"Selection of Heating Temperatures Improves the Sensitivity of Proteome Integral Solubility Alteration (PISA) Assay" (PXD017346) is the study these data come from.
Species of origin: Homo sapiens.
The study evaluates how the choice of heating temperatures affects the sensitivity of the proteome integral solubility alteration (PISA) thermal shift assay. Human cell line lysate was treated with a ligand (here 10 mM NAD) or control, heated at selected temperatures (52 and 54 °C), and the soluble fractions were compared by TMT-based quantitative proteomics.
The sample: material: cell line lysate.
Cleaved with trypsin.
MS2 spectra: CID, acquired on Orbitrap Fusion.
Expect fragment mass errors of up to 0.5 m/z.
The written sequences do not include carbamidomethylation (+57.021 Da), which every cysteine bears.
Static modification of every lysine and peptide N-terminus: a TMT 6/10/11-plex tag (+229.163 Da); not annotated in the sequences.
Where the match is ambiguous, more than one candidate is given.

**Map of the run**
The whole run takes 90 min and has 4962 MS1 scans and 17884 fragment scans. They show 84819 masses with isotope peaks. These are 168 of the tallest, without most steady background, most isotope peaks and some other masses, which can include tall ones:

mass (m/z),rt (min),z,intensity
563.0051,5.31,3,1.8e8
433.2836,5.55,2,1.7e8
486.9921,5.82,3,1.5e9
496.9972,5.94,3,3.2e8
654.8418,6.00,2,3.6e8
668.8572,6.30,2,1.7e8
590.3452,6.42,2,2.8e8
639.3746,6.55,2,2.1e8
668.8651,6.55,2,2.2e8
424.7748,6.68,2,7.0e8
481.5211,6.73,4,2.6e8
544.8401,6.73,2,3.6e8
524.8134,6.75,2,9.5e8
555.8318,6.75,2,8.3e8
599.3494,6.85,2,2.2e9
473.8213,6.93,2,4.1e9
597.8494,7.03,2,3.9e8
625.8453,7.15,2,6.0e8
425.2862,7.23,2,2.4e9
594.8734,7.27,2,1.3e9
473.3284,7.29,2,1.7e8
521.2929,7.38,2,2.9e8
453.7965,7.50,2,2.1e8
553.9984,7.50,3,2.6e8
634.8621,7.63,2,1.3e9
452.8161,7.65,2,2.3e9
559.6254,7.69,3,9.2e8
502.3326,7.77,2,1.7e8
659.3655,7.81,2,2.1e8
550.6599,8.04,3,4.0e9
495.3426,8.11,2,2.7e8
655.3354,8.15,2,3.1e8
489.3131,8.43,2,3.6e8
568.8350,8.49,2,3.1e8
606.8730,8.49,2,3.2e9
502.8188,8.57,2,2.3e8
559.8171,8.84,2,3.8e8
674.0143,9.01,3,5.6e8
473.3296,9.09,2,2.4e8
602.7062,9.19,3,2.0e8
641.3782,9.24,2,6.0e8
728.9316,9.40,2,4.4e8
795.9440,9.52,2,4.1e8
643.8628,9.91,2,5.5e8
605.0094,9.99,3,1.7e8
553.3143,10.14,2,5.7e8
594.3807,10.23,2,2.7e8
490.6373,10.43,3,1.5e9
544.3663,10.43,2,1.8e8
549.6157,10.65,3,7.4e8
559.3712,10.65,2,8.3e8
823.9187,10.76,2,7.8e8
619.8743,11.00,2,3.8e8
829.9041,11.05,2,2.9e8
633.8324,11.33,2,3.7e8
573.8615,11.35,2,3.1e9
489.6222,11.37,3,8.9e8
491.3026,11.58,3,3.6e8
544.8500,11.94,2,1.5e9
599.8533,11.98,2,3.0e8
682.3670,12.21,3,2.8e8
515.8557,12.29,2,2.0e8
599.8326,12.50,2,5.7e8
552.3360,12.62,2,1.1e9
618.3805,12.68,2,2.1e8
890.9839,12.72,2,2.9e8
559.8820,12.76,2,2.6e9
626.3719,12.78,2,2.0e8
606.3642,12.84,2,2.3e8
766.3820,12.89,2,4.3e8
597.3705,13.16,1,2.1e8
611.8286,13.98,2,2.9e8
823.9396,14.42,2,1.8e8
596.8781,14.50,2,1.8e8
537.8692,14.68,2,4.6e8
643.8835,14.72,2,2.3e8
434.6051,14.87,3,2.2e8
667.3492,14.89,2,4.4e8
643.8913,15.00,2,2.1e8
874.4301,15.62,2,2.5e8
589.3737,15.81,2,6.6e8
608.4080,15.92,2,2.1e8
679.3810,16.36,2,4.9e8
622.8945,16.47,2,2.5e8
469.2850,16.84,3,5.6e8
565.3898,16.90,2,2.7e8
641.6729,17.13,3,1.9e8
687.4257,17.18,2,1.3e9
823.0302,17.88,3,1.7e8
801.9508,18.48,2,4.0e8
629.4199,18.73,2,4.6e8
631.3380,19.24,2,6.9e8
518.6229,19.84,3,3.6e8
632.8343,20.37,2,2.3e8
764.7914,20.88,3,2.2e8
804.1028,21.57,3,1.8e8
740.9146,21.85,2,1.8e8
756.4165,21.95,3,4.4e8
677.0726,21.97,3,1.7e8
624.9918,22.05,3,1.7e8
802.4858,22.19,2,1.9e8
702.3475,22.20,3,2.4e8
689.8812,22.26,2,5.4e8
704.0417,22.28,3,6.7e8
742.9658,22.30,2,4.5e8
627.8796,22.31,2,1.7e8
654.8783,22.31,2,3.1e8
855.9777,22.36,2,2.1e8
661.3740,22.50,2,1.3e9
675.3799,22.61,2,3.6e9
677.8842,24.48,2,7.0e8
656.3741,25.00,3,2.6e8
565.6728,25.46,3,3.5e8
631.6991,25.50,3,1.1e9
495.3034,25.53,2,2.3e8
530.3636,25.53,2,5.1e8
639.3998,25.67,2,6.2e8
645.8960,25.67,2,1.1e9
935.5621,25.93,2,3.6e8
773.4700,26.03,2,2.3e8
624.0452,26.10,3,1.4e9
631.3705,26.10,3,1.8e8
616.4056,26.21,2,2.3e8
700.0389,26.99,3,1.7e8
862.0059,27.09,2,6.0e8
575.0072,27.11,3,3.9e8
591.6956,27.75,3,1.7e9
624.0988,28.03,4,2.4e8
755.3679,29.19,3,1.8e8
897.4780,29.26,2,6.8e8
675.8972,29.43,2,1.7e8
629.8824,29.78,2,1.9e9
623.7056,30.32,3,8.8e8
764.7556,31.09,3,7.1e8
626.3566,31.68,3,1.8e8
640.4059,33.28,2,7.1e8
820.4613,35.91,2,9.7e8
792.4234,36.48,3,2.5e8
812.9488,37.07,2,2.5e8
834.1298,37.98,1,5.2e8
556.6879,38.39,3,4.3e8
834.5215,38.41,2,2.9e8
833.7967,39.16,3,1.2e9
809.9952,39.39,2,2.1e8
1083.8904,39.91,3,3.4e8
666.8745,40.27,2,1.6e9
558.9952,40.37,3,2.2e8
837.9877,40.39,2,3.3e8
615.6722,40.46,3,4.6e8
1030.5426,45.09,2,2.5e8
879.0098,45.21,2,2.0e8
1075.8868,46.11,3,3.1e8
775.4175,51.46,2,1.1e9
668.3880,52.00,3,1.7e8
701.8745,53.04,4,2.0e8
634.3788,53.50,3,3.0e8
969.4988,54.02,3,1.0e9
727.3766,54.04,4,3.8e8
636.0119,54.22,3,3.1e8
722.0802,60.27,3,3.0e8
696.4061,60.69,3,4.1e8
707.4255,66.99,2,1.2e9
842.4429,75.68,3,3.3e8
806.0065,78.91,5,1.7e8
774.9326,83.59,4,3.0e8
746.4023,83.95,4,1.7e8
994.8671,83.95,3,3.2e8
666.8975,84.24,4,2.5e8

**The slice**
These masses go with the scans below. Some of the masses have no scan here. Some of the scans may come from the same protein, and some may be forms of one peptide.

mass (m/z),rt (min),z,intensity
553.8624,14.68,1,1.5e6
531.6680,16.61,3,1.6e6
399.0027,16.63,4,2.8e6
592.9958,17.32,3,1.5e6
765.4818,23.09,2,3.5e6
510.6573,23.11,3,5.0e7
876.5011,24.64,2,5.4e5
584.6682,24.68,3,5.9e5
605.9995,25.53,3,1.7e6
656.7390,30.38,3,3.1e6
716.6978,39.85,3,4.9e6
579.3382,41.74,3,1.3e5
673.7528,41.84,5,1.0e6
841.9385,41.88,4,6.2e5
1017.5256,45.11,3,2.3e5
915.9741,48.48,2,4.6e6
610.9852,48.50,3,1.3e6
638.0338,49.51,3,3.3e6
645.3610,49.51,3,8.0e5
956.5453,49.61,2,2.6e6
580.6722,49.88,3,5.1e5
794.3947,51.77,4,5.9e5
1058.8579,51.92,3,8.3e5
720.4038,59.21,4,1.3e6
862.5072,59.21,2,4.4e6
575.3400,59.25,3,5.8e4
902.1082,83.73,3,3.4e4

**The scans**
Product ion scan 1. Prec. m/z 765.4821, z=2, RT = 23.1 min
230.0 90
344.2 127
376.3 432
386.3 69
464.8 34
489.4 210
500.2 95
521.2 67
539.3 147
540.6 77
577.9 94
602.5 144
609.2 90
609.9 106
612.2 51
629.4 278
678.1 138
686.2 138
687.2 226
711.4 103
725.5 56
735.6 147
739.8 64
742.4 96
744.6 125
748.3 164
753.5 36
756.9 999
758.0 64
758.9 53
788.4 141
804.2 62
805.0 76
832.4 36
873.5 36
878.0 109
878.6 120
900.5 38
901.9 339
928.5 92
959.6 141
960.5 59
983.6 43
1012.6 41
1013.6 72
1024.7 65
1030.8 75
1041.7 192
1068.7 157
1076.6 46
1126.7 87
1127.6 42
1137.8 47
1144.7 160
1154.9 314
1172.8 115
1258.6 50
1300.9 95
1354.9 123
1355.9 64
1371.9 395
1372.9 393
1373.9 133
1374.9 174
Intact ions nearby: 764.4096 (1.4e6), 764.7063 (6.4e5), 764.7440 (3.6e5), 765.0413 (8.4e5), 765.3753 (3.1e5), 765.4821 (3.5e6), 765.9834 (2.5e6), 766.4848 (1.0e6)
Top candidate: RNEIWLLK 0.99
Protein: Heme-binding protein 1 (HEBP1, Q9NRV9)
Fragment assignments:
| m/z | ion |
|---|---|
| 376.3 | y1 |
| 386.3 | b1 |
| 489.4 | y2 |
| 500.2 | b2 |
| 577.9 | b7^2 |
| 602.5 | y3 |
| 612.2 | b3-17 |
| 629.4 | b3 |
| 725.5 | b4-17 |
| 742.4 | b4 |
| 756.9 | precursor-18^2 |
| 788.4 | y4 |
| 900.5 | a5 |
| 901.9 | y5 |
| 928.5 | b5 |
| 1012.6 | y6-18 |
| 1024.7 | b6-17 |
| 1030.8 | y6 |
| 1041.7 | b6 |
| 1126.7 | y7-18 or a7 |
| 1137.8 | b7-17 |
| 1144.7 | y7 |
| 1154.9 | b7 |

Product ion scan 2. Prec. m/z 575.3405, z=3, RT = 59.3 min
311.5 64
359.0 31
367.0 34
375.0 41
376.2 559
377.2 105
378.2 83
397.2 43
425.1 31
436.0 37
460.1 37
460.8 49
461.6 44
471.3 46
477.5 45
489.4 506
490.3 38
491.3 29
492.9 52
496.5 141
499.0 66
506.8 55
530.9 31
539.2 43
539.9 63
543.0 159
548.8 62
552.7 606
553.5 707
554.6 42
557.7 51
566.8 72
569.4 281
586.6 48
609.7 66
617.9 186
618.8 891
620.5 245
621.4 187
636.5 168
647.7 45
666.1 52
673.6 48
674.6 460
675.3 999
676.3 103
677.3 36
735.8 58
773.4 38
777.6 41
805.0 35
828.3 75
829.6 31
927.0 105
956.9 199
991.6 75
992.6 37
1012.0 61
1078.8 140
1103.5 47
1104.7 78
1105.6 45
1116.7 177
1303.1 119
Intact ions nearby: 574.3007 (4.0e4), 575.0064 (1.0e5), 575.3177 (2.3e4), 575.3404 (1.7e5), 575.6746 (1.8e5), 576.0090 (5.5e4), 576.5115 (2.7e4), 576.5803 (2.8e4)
Top candidate: EQLIDYLMLK 0.99
Protein: Erbin (ERBIN, Q96RT1)
Fragment assignments:
| m/z | ion |
|---|---|
| 376.2 | y1 |
| 377.2 | y1 M+1 |
| 471.3 | y2-18 |
| 489.4 | y2 |
| 490.3 | y2 M+1 |
| 496.5 | b6^2 |
| 552.7 | b7^2 |
| 569.4 | precursor-18^3 |
| 618.8 | b8^2 |
| 620.5 | y3 |
| 675.3 | b9^2 |
| 828.3 | b5 |
| 991.6 | b6 |
| 992.6 | b6 M+1 |
| 1104.7 | b7 |
| 1105.6 | b7 M+1 |

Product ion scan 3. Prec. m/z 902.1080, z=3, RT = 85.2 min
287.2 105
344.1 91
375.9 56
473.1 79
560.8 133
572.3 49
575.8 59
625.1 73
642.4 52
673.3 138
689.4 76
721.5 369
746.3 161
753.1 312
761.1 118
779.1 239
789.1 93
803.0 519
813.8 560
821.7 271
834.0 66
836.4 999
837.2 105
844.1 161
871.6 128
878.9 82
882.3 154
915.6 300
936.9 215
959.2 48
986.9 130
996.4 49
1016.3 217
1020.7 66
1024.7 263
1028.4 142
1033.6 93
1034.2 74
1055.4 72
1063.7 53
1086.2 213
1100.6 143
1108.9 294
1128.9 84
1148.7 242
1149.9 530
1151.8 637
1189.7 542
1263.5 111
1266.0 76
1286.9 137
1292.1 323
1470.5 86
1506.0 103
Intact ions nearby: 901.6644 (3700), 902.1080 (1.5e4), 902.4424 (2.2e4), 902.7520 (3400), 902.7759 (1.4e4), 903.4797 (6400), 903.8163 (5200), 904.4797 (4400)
Top candidate: NEVTLEFHQNDDAEVSLMEVR 0.99
Protein: FACT complex subunit SSRP1 (SSRP1, Q08945)
Fragment assignments:
| m/z | ion |
|---|---|
| 344.1 | b1 |
| 572.3 | b3 |
| 673.3 | b4 |
| 689.4 | y12^2 |
| 721.5 | b10^2 |
| 753.1 | y13^2 |
| 779.1 | b11^2 |
| 836.4 | b12^2 |
| 915.6 | b6 |
| 936.9 | b14^2 |
| 1020.7 | b16-18^2 |
| 1033.6 | y9 |
| 1086.2 | b17^2 |
| 1148.7 | y10 |
| 1151.8 | b18^2 |
| 1263.5 | y11 |
| 1266.0 | b20^2 |
| 1506.0 | y13 |

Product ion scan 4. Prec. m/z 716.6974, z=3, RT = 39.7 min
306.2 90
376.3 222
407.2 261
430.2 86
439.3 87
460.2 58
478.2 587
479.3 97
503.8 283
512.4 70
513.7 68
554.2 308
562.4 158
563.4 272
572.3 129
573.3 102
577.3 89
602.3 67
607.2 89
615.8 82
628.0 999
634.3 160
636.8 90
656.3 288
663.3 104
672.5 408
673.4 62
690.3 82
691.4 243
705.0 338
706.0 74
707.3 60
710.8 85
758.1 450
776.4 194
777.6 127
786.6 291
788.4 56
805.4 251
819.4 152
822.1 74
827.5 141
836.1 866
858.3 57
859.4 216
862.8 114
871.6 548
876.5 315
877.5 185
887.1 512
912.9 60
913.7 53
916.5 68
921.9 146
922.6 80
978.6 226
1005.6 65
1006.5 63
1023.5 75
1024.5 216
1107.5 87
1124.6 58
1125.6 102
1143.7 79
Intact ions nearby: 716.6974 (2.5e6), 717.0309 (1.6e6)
Top candidate: SSQMITFTFANGGVATMR 0.99
Protein: Phosphopentomutase (PGM2, Q96G03)
Fragment assignments:
| m/z | ion |
|---|---|
| 306.2 | y2 |
| 376.3 | a2 |
| 407.2 | y3 |
| 460.2 | y4-18 |
| 478.2 | y4 |
| 479.3 | y4 M+1 |
| 512.4 | y10^2 |
| 577.3 | y5 |
| 628.0 | b9-18^2 |
| 634.3 | y6 |
| 636.8 | b9^2 or y12^2 |
| 663.3 | b4 |
| 672.5 | b10^2 |
| 691.4 | y7 |
| 710.8 | precursor-18^3 |
| 758.1 | b12^2 |
| 776.4 | b5 |
| 777.6 | b5 M+1 |
| 786.6 | b13^2 |
| 788.4 | y8-17 |
| 805.4 | y8 |
| 836.1 | b14^2 |
| 859.4 | y9-17 or b6-18 |
| 871.6 | b15^2 |
| 876.5 | y9 |
| 912.9 | b16-18^2 |
| 916.5 | y17^2 |
| 921.9 | b16^2 |
| 978.6 | b17-18^2 |
| 1005.6 | y10-18 |
| 1023.5 | y10 |
| 1024.5 | b7 |
| 1107.5 | b8-18 or y11-17 |
| 1124.6 | y11 |
| 1125.6 | b8 |

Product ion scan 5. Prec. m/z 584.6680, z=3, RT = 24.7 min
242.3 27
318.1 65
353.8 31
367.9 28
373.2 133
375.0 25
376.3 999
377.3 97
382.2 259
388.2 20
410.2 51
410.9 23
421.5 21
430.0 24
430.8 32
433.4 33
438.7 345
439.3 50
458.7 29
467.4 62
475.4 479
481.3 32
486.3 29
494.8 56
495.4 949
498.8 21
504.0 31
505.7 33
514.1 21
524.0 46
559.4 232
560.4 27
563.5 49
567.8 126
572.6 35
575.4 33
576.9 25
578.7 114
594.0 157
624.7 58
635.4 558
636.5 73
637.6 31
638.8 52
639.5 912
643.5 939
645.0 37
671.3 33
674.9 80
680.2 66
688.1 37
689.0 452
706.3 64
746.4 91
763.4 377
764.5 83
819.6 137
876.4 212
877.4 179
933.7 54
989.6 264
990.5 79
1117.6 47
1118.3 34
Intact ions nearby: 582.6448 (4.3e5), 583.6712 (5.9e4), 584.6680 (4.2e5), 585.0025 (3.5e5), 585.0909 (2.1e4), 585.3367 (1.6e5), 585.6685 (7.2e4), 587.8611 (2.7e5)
Top candidate: SFQNLGIQCVK 0.99
Protein: Transcription factor p65 (RELA, Q04206)
Fragment assignments:
| m/z | ion |
|---|---|
| 376.3 | y1 |
| 377.3 | y1 M+1 |
| 382.2 | y4^2 |
| 438.7 | y5^2 or b6^2 |
| 467.4 | y6^2 |
| 475.4 | y2 |
| 495.4 | b7^2 |
| 524.0 | y7^2 |
| 559.4 | b8^2 |
| 575.4 | b3-17 |
| 578.7 | precursor-18^3 |
| 635.4 | y3 |
| 636.5 | y3 M+1 |
| 639.5 | b9^2 |
| 645.0 | y9^2 |
| 689.0 | b10^2 |
| 706.3 | b4 |
| 746.4 | y4-17 |
| 763.4 | y4 |
| 764.5 | y4 M+1 |
| 819.6 | b5 |
| 876.4 | b6 or y5 |
| 989.6 | b7 |
| 990.5 | b7 M+1 |
| 1117.6 | b8 |

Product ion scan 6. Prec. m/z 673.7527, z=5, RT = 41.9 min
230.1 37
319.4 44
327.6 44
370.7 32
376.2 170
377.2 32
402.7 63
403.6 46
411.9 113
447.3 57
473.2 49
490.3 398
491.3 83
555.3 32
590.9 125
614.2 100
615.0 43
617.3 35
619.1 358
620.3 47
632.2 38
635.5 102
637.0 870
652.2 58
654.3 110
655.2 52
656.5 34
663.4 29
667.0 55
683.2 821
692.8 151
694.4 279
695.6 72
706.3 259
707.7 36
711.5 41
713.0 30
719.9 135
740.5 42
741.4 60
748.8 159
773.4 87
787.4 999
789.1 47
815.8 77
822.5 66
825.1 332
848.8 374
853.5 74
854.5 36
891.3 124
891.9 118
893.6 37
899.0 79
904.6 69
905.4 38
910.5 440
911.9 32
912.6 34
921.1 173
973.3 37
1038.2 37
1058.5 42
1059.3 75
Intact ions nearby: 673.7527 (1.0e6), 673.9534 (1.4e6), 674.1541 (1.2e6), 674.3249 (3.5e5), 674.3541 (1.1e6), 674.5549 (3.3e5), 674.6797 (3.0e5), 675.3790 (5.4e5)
Top candidate: STHVPVGEDQVQHMELVQDLAQGFNK 0.99
Protein: Tryptophan--tRNA ligase, mitochondrial (WARS2, Q9UGM6)
Fragment assignments:
| m/z | ion |
|---|---|
| 327.6 | b4^2 |
| 376.2 | y1 |
| 377.2 | y1 M+1 |
| 411.9 | y5^2 |
| 473.2 | y2-17 |
| 490.3 | y2 |
| 491.3 | y2 M+1 |
| 555.3 | b3 |
| 635.5 | b15^3 |
| 654.3 | b4 |
| 655.2 | b4 M+1 |
| 694.4 | y4 |
| 695.6 | y4 M+1 |
| 706.3 | b17^3 |
| 748.8 | b18^3 |
| 787.4 | b19^3 |
| 825.1 | b20^3 |
| 848.8 | b21^3 |
| 891.3 | b22^3 |
| 893.6 | y6 |
| 910.5 | b23^3 |
| 921.1 | y14-18^2 |
| 1058.5 | b17^2 |

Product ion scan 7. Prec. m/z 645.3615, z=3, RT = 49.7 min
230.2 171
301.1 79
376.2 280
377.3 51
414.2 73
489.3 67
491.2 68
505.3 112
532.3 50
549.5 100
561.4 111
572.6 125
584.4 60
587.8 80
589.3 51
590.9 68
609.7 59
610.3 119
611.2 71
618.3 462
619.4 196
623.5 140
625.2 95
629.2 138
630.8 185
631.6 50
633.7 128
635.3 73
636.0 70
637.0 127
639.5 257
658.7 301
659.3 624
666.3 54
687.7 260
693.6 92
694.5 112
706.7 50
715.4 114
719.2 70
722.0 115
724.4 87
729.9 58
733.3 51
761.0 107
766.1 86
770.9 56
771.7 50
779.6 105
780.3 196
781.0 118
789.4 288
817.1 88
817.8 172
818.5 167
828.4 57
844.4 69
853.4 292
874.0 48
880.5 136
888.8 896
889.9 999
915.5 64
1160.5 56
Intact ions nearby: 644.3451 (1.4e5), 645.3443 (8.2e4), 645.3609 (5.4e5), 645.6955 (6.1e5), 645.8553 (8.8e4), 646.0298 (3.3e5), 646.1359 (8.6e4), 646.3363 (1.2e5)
Top candidate: none found

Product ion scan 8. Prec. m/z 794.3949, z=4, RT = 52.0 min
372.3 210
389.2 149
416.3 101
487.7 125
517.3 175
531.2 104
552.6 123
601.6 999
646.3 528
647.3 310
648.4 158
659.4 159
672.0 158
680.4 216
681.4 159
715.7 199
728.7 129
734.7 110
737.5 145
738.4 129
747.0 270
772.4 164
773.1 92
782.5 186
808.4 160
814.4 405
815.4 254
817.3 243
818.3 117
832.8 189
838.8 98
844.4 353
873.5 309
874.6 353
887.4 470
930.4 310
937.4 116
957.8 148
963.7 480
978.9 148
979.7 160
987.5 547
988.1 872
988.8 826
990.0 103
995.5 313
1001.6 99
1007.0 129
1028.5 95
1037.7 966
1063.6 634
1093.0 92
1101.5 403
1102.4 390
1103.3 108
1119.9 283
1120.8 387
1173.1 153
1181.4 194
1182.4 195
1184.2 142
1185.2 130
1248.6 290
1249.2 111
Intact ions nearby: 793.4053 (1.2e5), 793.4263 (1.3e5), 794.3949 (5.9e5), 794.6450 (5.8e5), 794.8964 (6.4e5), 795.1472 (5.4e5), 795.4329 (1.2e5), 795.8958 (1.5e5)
Top candidate: MGLDPACQVDIICGDHLLEQYQTLR 0.99
Protein: Polycomb group RING finger protein 6 (PCGF6, Q9BYE7)
Fragment assignments:
| m/z | ion |
|---|---|
| 389.2 | y3 |
| 517.3 | y4 |
| 531.2 | b3 |
| 646.3 | b4 |
| 680.4 | y5 |
| 734.7 | y18^3 |
| 808.4 | y6 |
| 814.4 | b6 |
| 815.4 | b6 M+1 |
| 817.3 | y13^2 |
| 873.5 | y14^2 |
| 930.4 | y15^2 |
| 937.4 | y7 |
| 987.5 | y16^2 |
| 1007.0 | b16^2 |
| 1101.5 | y18^2 |
| 1119.9 | b18^2 |
| 1181.4 | y19^2 |
| 1184.2 | b19^2 |

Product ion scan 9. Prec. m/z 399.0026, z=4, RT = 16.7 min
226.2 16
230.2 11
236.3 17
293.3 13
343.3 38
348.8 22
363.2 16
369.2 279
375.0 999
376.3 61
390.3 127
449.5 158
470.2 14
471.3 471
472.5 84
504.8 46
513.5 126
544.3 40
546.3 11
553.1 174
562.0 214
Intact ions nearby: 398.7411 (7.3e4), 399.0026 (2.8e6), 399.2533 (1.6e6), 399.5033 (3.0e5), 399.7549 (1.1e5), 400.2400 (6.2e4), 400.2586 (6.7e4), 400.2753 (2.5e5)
Top candidate: LGAPQTHLGLK 0.99
Protein: EF-hand domain-containing protein D2 (EFHD2, Q96C19) (or a close relative)
Fragment assignments:
| m/z | ion |
|---|---|
| 343.3 | b1 |
| 348.8 | b5^2 |
| 375.0 | y8^3 |
| 390.3 | b6-18^2 or y5-17^2 |
| 449.5 | y6^2 |
| 471.3 | b3 |
| 472.5 | b3 M+1 |
| 513.5 | y7^2 |
| 553.1 | b9^2 or y8-18^2 |
| 562.0 | y8^2 |

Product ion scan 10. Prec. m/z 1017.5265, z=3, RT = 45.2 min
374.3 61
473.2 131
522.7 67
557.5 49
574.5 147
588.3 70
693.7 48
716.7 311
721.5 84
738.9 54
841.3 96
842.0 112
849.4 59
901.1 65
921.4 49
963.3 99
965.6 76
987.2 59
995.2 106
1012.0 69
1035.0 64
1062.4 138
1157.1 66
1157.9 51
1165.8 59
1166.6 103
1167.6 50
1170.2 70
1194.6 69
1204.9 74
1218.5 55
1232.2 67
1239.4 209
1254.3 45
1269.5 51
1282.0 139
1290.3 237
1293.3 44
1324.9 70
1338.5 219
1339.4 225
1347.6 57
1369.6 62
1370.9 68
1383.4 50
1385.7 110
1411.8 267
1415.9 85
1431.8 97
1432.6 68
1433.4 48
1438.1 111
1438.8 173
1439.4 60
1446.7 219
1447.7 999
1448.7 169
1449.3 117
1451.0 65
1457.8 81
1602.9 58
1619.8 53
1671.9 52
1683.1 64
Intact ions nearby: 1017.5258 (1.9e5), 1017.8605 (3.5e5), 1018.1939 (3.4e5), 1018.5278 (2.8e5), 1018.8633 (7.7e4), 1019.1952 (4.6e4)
Top candidate: GSVTFQNVCFSYPCRPGFEVLK 0.99
Protein: Mitochondrial potassium channel ATP-binding subunit (ABCB8, Q9NUT2)
Fragment assignments:
| m/z | ion |
|---|---|
| 374.3 | b2 |
| 473.2 | b3 |
| 574.5 | b4 |
| 588.3 | y3 |
| 716.7 | y10^2 |
| 721.5 | b5 |
| 841.3 | y12^2 |
| 849.4 | b6 |
| 921.4 | y6 |
| 963.3 | b7 |
| 995.2 | y14^2 |
| 1062.4 | b8 |
| 1165.8 | y17^2 |
| 1232.2 | b19^2 |
| 1239.4 | y18^2 |
| 1282.0 | b20^2 |
| 1338.5 | b21^2 |
| 1339.4 | y20^2 |
| 1369.6 | b10 |
| 1431.8 | y10 |
| 1432.6 | y10 M+1 |
| 1438.8 | b11-18 |
| 1619.8 | b12 |

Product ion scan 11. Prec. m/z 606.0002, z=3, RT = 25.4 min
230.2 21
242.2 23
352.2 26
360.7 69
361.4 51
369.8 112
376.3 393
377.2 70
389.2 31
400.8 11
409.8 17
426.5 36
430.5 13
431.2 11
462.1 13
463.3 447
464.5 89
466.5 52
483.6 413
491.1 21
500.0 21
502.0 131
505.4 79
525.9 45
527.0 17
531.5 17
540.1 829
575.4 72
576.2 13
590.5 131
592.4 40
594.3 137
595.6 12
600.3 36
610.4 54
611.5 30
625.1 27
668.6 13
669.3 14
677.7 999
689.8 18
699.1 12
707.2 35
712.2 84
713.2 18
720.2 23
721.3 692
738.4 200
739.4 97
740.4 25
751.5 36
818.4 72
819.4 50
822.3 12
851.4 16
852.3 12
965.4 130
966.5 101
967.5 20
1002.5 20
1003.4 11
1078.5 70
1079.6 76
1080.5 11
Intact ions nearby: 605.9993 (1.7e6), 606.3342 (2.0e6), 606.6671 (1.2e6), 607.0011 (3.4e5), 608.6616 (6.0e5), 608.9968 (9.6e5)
Top candidate: MNQSQFIQFSK 0.99
Protein: TBC1 domain family member 8B (TBC1D8B, Q0IIM8)
Fragment assignments:
| m/z | ion |
|---|---|
| 369.8 | y4^2 |
| 376.3 | y1 |
| 377.2 | y1 M+1 |
| 426.5 | y5^2 |
| 463.3 | y2 |
| 464.5 | y2 M+1 |
| 483.6 | b6^2 |
| 500.0 | y6^2 |
| 540.1 | b7^2 |
| 592.4 | y3-18 |
| 610.4 | y3 |
| 677.7 | b9^2 |
| 712.2 | b10-18^2 |
| 721.3 | b10^2 |
| 738.4 | y4 |
| 739.4 | y4 M+1 |
| 818.4 | b5 |
| 965.4 | b6 |
| 966.5 | b6 M+1 |
| 1078.5 | b7 |

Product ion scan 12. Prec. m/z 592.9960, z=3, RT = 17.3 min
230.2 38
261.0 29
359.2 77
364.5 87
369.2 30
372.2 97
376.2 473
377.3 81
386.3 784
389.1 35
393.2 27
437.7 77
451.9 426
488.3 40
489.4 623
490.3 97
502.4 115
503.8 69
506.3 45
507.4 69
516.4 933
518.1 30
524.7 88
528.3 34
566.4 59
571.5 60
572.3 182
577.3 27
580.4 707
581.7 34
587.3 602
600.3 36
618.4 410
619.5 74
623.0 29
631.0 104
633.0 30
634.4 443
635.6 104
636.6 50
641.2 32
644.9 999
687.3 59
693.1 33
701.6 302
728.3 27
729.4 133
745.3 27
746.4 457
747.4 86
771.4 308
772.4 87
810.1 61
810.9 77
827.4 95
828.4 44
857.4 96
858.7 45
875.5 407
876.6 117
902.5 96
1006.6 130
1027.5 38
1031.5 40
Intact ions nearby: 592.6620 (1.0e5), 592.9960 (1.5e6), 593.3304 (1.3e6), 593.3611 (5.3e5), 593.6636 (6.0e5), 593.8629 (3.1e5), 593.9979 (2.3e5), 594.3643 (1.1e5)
Top candidate: YIQHMEQELK 0.99
Protein: E3 ubiquitin-protein ligase RNF25 (RNF25, Q96BH1)
Fragment assignments:
| m/z | ion |
|---|---|
| 376.2 | y1 |
| 377.3 | y1 M+1 |
| 386.3 | b4^2 |
| 393.2 | b1 |
| 451.9 | b5^2 |
| 488.3 | b2-18 |
| 489.4 | y2 |
| 490.3 | y2 M+1 |
| 503.8 | y6^2 |
| 506.3 | b2 |
| 516.4 | b6^2 |
| 572.3 | y7^2 |
| 580.4 | b7^2 |
| 587.3 | precursor-18^3 |
| 600.3 | y3-18 |
| 618.4 | y3 |
| 619.5 | y3 M+1 |
| 634.4 | b3 |
| 635.6 | b3 M+1 |
| 644.9 | b8^2 |
| 701.6 | b9^2 |
| 729.4 | y4-17 |
| 746.4 | y4 |
| 747.4 | y4 M+1 |
| 771.4 | b4 |
| 772.4 | b4 M+1 |
| 857.4 | y5-18 |
| 875.5 | y5 |
| 876.6 | y5 M+1 |
| 902.5 | b5 |
| 1006.6 | y6 |
| 1031.5 | b6 |

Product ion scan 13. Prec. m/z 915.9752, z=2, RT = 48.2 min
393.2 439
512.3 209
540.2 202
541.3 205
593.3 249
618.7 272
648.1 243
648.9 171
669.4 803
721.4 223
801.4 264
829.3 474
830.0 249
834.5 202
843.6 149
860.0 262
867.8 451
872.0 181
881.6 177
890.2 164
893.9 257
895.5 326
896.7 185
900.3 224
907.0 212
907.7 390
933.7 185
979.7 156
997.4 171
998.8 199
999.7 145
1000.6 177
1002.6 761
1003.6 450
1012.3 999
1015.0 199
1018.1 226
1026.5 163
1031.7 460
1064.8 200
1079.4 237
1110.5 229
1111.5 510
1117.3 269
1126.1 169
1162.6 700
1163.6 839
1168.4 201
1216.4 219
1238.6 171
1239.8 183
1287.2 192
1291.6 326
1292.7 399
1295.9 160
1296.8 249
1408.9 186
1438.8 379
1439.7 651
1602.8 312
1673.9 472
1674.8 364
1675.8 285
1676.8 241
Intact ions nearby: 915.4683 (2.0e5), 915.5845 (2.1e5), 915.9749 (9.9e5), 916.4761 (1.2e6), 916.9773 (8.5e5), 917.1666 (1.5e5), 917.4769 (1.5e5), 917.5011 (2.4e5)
Top candidate: YFECPALQGIFTR 0.99
Protein: CAP-Gly domain-containing linker protein 2 (CLIP2, Q9UDT6)
Fragment assignments:
| m/z | ion |
|---|---|
| 393.2 | b1 |
| 512.3 | a2 |
| 540.2 | b2 |
| 593.3 | y5 |
| 669.4 | b3 |
| 721.4 | y6 |
| 801.4 | a4 |
| 829.3 | b4 |
| 834.5 | y7 |
| 907.0 | precursor-18^2 |
| 997.4 | b6 |
| 1002.6 | y9 |
| 1003.6 | y9 M+1 |
| 1110.5 | b7 |
| 1162.6 | y10 |
| 1238.6 | b8 |
| 1291.6 | y11 |
| 1438.8 | y12 |

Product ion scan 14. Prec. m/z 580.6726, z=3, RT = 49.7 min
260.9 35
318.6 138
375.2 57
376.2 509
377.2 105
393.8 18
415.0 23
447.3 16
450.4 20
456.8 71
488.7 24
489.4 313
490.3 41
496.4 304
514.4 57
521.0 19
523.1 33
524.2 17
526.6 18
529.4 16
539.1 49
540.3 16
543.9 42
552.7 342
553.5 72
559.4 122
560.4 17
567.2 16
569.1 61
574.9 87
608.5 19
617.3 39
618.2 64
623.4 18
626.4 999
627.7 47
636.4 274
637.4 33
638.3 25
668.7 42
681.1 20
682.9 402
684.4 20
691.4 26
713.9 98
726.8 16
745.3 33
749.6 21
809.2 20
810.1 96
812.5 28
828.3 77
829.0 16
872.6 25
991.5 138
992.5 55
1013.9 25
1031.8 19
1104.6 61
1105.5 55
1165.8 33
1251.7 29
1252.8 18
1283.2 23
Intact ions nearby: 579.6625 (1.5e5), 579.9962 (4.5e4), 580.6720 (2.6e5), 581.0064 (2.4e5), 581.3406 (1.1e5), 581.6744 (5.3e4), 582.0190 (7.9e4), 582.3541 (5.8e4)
Compared with scan 2, this peptide measures about 16.00 Da heavier. The peaks in common include scan 2's b5, b6, b6^2, b7, b7^2, y1 and y2. Shifted by that mass, divided by the ion's charge: scan 2's b8^2 to 626.4, b9^2 to 682.9, y3 to 636.4.
Top candidate: EQLIDYLM(+15.99)LK 0.99
Protein: Erbin (ERBIN, Q96RT1)
Fragment assignments:
| m/z | ion |
|---|---|
| 318.6 | y3^2 |
| 375.2 | y4^2 |
| 376.2 | y1 |
| 377.2 | y1 M+1 |
| 456.8 | y5^2 |
| 489.4 | y2 |
| 490.3 | y2 M+1 |
| 496.4 | b6^2 |
| 514.4 | y6^2 |
| 543.9 | b7-18^2 |
| 552.7 | b7^2 |
| 574.9 | precursor-18^3 |
| 626.4 | b8^2 |
| 636.4 | y3 |
| 637.4 | y3 M+1 |
| 682.9 | b9^2 |
| 691.4 | y9^2 |
| 749.6 | y4 |
| 828.3 | b5 |
| 991.5 | b6 |
| 992.5 | b6 M+1 |
| 1104.6 | b7 |
| 1251.7 | b8 |
| 1252.8 | b8 M+1 |

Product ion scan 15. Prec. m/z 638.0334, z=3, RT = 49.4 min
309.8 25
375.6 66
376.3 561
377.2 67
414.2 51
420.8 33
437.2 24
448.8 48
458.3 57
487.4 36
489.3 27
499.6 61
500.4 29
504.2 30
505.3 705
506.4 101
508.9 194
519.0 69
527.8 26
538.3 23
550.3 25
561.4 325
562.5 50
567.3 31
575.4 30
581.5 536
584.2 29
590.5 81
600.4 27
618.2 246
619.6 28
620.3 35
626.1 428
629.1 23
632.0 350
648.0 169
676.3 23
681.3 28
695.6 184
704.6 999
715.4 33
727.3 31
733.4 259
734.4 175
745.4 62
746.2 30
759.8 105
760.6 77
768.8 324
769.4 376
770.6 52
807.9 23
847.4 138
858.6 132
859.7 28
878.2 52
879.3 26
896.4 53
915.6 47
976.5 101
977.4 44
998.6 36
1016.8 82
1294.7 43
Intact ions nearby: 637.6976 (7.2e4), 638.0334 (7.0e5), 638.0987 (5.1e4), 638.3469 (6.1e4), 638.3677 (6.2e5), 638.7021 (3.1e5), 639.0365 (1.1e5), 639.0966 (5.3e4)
Top candidate: ALFPSLGTYDLEK 0.99
Protein: Endogenous retroviral envelope protein HEMO (ERVMER34-1, Q9H9K5)
Fragment assignments:
| m/z | ion |
|---|---|
| 309.8 | y3^2 |
| 376.3 | y1 |
| 377.2 | y1 M+1 |
| 420.8 | b6-18^2 |
| 458.3 | b7^2 |
| 487.4 | y2-18 |
| 505.3 | y2 |
| 506.4 | y2 M+1 |
| 508.9 | b8^2 |
| 527.8 | y7^2 |
| 561.4 | b3 |
| 562.5 | b3 M+1 |
| 575.4 | y8-18^2 |
| 581.5 | b9-18^2 |
| 590.5 | b9^2 |
| 600.4 | y3-18 |
| 632.0 | precursor-18^3 |
| 648.0 | b10^2 |
| 676.3 | y10^2 |
| 695.6 | b11-18^2 |
| 704.6 | b11^2 |
| 715.4 | y4-18 |
| 733.4 | y4 |
| 745.4 | b5 |
| 759.8 | b12-18^2 |
| 768.8 | b12^2 |
| 858.6 | b6 |
| 859.7 | b6 M+1 |
| 915.6 | b7 |
| 998.6 | b8-18 |
| 1016.8 | b8 |
| 1294.7 | b10 |

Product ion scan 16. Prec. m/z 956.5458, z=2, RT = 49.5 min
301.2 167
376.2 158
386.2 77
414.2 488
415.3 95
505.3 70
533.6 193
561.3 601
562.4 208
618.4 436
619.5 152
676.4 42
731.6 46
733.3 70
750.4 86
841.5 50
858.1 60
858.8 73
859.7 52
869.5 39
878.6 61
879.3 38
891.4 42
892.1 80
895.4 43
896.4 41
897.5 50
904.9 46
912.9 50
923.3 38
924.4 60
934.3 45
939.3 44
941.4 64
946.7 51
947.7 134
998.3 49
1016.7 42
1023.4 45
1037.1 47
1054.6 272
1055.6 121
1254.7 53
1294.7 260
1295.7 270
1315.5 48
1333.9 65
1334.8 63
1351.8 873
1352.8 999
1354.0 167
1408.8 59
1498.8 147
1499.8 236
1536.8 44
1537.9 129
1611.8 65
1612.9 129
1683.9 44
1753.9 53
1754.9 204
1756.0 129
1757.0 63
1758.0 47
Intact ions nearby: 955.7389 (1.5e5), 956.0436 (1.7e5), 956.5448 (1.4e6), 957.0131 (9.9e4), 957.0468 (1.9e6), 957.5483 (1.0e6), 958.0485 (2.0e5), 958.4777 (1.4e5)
Same neutral mass as scan 15, in a different charge state and at about the same time. The peaks in common include that scan's b3, b8, b10, y1, y2, y4 and y10^2.
Top candidate: ALFPSLGTYDLEK 0.99
Protein: Endogenous retroviral envelope protein HEMO (ERVMER34-1, Q9H9K5)
Fragment assignments:
| m/z | ion |
|---|---|
| 301.2 | b1 |
| 376.2 | y1 |
| 386.2 | a2 |
| 414.2 | b2 |
| 415.3 | b2 M+1 |
| 505.3 | y2 |
| 561.3 | b3 |
| 562.4 | b3 M+1 |
| 618.4 | y3 |
| 619.5 | y3 M+1 |
| 676.4 | y10^2 |
| 733.3 | y4 |
| 750.4 | y11^2 |
| 841.5 | b6-17 |
| 878.6 | y5-18 |
| 897.5 | b7-18 |
| 947.7 | precursor-18^2 |
| 1016.7 | b8 |
| 1054.6 | y7 |
| 1055.6 | y7 M+1 |
| 1254.7 | y9 |
| 1294.7 | b10 |
| 1351.8 | y10 |
| 1498.8 | y11 |
| 1536.8 | b12 |
| 1611.8 | y12 |

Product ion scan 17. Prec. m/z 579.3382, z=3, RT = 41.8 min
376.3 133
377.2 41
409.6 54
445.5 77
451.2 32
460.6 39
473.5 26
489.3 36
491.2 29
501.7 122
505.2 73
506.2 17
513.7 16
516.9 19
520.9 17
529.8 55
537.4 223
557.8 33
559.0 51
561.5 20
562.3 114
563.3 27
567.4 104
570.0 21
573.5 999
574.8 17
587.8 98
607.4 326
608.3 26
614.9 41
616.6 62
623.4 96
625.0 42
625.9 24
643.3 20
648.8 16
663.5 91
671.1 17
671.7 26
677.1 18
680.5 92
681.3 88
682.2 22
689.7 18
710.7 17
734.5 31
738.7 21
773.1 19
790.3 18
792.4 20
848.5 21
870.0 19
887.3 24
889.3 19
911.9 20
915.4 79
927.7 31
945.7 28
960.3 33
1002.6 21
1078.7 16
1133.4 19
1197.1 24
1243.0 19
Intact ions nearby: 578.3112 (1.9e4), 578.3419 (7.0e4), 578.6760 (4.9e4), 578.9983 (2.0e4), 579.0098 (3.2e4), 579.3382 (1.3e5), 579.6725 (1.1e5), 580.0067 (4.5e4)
Top candidate: VENFVALATGEK 0.99
Protein: Peptidyl-prolyl cis-trans isomerase C (PPIC, P45877)
Fragment assignments:
| m/z | ion |
|---|---|
| 376.3 | y1 |
| 377.2 | y1 M+1 |
| 445.5 | b6^2 |
| 501.7 | b7^2 |
| 505.2 | y2 |
| 506.2 | y2 M+1 |
| 537.4 | b8^2 |
| 562.3 | y3 |
| 563.3 | y3 M+1 |
| 573.5 | precursor-18^3 |
| 587.8 | b9^2 |
| 607.4 | b10-18^2 |
| 616.6 | b10^2 |
| 663.5 | y4 |
| 734.5 | y5 |
| 1002.6 | b7 |

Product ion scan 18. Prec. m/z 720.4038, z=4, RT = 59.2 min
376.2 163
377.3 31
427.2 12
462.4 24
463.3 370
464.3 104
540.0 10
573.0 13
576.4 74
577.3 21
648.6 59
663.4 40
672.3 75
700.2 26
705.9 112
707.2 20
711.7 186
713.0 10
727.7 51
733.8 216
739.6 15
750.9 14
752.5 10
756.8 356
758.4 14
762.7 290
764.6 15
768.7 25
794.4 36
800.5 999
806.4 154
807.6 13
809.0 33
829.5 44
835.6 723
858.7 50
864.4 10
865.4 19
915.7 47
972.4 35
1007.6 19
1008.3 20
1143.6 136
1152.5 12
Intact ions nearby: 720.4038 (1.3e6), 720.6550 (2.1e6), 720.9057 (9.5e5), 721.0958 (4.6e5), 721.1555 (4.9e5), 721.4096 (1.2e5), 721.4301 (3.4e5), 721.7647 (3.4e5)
Top candidate: GVTEDDGRPIYALVNLATTSISK 0.99
Protein: Non-structural maintenance of chromosomes element 1 homolog (NSMCE1, Q8WV22)
Fragment assignments:
| m/z | ion |
|---|---|
| 376.2 | y1 |
| 377.3 | y1 M+1 |
| 463.3 | y2 |
| 464.3 | y2 M+1 |
| 576.4 | y3 |
| 577.3 | y3 M+1 |
| 663.4 | y4 |
| 809.0 | b13^2 |
| 915.7 | b15^2 |

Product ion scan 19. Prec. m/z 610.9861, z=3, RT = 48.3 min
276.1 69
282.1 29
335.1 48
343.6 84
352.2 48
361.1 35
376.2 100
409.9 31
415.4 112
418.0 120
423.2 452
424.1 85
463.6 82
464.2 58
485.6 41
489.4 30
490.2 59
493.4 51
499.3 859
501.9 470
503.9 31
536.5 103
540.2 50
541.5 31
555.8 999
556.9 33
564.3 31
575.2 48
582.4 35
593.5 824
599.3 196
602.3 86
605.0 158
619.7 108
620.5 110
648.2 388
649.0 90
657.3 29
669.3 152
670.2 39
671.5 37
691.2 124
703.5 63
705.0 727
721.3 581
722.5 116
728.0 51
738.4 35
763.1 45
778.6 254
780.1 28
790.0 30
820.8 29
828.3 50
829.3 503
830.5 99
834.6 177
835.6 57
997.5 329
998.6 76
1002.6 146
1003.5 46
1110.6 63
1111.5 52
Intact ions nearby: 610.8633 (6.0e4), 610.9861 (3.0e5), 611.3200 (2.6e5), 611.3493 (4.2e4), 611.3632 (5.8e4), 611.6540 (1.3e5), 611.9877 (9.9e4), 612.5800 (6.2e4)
Same neutral mass as scan 13, in a different charge state and at about the same time. Recurring here: scan 13's b3, b4, b6, b7, y5, y6, y7 and y9.
Top candidate: YFECPALQGIFTR 0.99
Protein: CAP-Gly domain-containing linker protein 2 (CLIP2, Q9UDT6)
Fragment assignments:
| m/z | ion |
|---|---|
| 276.1 | y2 |
| 415.4 | b4^2 |
| 418.0 | y7^2 |
| 423.2 | y3 |
| 424.1 | y3 M+1 |
| 499.3 | b6^2 |
| 501.9 | y9^2 |
| 536.5 | y4 |
| 540.2 | b2 |
| 555.8 | b7^2 |
| 575.2 | y5-18 |
| 593.5 | y5 |
| 605.0 | precursor-18^3 |
| 619.7 | b8^2 |
| 648.2 | b9^2 |
| 669.3 | b3 |
| 670.2 | b3 M+1 |
| 705.0 | b10^2 |
| 721.3 | y6 |
| 722.5 | y6 M+1 |
| 778.6 | b11^2 |
| 829.3 | b4 |
| 830.5 | b4 M+1 |
| 834.6 | y7 |
| 835.6 | y7 M+1 |
| 997.5 | b6 |
| 998.6 | b6 M+1 |
| 1002.6 | y9 |
| 1003.5 | y9 M+1 |
| 1110.6 | b7 |
| 1111.5 | b7 M+1 |

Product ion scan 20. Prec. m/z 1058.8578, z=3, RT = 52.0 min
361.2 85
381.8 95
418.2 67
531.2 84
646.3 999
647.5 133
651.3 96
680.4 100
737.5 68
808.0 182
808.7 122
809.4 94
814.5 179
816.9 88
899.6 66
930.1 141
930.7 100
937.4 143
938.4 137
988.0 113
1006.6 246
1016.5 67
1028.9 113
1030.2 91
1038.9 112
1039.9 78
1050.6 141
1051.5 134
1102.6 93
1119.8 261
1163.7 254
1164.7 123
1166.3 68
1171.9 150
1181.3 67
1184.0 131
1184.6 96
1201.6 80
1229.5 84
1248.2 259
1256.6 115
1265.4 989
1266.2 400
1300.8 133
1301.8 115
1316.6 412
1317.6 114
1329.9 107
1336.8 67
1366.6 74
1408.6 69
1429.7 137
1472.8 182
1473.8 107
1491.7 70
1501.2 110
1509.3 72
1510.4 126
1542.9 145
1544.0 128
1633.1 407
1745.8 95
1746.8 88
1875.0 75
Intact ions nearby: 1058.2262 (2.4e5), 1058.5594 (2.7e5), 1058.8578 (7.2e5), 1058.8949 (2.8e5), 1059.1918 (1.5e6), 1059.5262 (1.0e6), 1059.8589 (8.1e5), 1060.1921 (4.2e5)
The same neutral mass as scan 8, in a different charge state and at about the same time. Recurring here: scan 8's b16^2, b18^2, b19^2, y5, y7, y13^2, y15^2 and y19^2.
Top candidate: MGLDPACQVDIICGDHLLEQYQTLR 0.99
Protein: Polycomb group RING finger protein 6 (PCGF6, Q9BYE7)
Fragment assignments:
| m/z | ion |
|---|---|
| 361.2 | b1 |
| 418.2 | b2 |
| 531.2 | b3 |
| 646.3 | b4 |
| 680.4 | y5 |
| 808.0 | y13-18^2 |
| 814.5 | b6 |
| 816.9 | y13^2 |
| 930.1 | y15^2 |
| 937.4 | y7 |
| 1006.6 | b16^2 |
| 1050.6 | y8 |
| 1102.6 | b8 |
| 1119.8 | b18^2 |
| 1163.7 | y9 |
| 1164.7 | y9 M+1 |
| 1181.3 | y19^2 |
| 1184.0 | b19^2 |
| 1201.6 | b9 |
| 1248.2 | b20^2 |
| 1265.4 | y21^2 |
| 1300.8 | y10 |
| 1301.8 | y10 M+1 |
| 1316.6 | b10 |
| 1317.6 | b10 M+1 |
| 1329.9 | b21^2 |
| 1429.7 | b11 |
| 1472.8 | y12 |
| 1473.8 | y12 M+1 |
| 1491.7 | b24-18^2 |
| 1501.2 | b24^2 |
| 1542.9 | b12 |
| 1544.0 | b12 M+1 |
| 1633.1 | y13 |
| 1745.8 | y14 |
| 1746.8 | y14 M+1 |
| 1875.0 | b15 |

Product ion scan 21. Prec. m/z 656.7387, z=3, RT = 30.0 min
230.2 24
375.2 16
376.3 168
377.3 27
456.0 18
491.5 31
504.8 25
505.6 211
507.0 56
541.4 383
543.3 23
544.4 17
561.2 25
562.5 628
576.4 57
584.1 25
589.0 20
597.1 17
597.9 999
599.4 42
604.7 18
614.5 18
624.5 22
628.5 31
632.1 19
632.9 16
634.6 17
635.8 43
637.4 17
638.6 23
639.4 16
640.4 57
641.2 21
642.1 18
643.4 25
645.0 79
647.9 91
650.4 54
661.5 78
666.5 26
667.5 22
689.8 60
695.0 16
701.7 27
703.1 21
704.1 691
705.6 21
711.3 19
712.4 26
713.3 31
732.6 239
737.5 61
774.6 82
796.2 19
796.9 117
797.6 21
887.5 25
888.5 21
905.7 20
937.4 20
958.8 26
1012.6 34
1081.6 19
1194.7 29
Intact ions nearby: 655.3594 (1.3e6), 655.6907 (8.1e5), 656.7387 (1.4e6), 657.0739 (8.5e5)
Top candidate: RPNGVSAVALLVGEK 0.99
Protein: Splicing factor C9orf78 (C9orf78, Q9NZ63)
Fragment assignments:
| m/z | ion |
|---|---|
| 376.3 | y1 |
| 505.6 | y2 or b8^2 |
| 541.4 | b9^2 |
| 562.5 | y3 |
| 597.9 | b10^2 |
| 661.5 | y4 |
| 704.1 | b12^2 |
| 732.6 | b13^2 |
| 774.6 | y5 |
| 796.9 | b14^2 |
| 887.5 | y6 |
| 958.8 | y7 |
| 1194.7 | b10 |

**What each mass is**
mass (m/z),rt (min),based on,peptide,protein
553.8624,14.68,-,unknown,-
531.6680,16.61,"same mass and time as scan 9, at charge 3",LGAPQTHLGLK,EFHD2 (or a close relative)
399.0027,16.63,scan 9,LGAPQTHLGLK,EFHD2 (or a close relative)
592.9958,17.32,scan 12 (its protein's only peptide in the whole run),YIQHMEQELK,RNF25 (rests on one peptide)
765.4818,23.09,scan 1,RNEIWLLK,HEBP1
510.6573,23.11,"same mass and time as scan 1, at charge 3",RNEIWLLK,HEBP1
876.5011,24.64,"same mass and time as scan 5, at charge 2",SFQNLGIQCVK,RELA
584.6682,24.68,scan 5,SFQNLGIQCVK,RELA
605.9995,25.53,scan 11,MNQSQFIQFSK,TBC1D8B
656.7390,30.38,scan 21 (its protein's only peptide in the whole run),RPNGVSAVALLVGEK,C9orf78 (rests on one peptide)
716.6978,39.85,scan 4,SSQMITFTFANGGVATMR,PGM2
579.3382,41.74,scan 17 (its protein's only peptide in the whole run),VENFVALATGEK,PPIC (rests on one peptide)
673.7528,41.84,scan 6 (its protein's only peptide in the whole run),STHVPVGEDQVQHMELVQDLAQGFNK,WARS2 (rests on one peptide)
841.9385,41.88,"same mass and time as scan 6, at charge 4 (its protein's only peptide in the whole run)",STHVPVGEDQVQHMELVQDLAQGFNK,WARS2 (rests on one peptide)
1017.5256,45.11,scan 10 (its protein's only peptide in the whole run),GSVTFQNVCFSYPCRPGFEVLK,ABCB8 (rests on one peptide)
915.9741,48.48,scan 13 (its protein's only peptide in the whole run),YFECPALQGIFTR,CLIP2 (rests on one peptide)
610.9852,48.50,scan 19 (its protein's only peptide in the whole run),YFECPALQGIFTR,CLIP2 (rests on one peptide)
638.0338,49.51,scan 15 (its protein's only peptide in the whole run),ALFPSLGTYDLEK,ERVMER34-1 (rests on one peptide)
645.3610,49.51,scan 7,unknown,-
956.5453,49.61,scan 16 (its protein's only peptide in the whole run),ALFPSLGTYDLEK,ERVMER34-1 (rests on one peptide)
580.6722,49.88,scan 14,EQLIDYLM(+15.99)LK,ERBIN
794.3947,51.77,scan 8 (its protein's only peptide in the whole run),MGLDPACQVDIICGDHLLEQYQTLR,PCGF6 (rests on one peptide)
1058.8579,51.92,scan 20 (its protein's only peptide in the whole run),MGLDPACQVDIICGDHLLEQYQTLR,PCGF6 (rests on one peptide)
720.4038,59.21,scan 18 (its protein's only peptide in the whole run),GVTEDDGRPIYALVNLATTSISK,NSMCE1 (rests on one peptide)
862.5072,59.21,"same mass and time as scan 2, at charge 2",EQLIDYLMLK,ERBIN
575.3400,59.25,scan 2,EQLIDYLMLK,ERBIN
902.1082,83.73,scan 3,NEVTLEFHQNDDAEVSLMEVR,SSRP1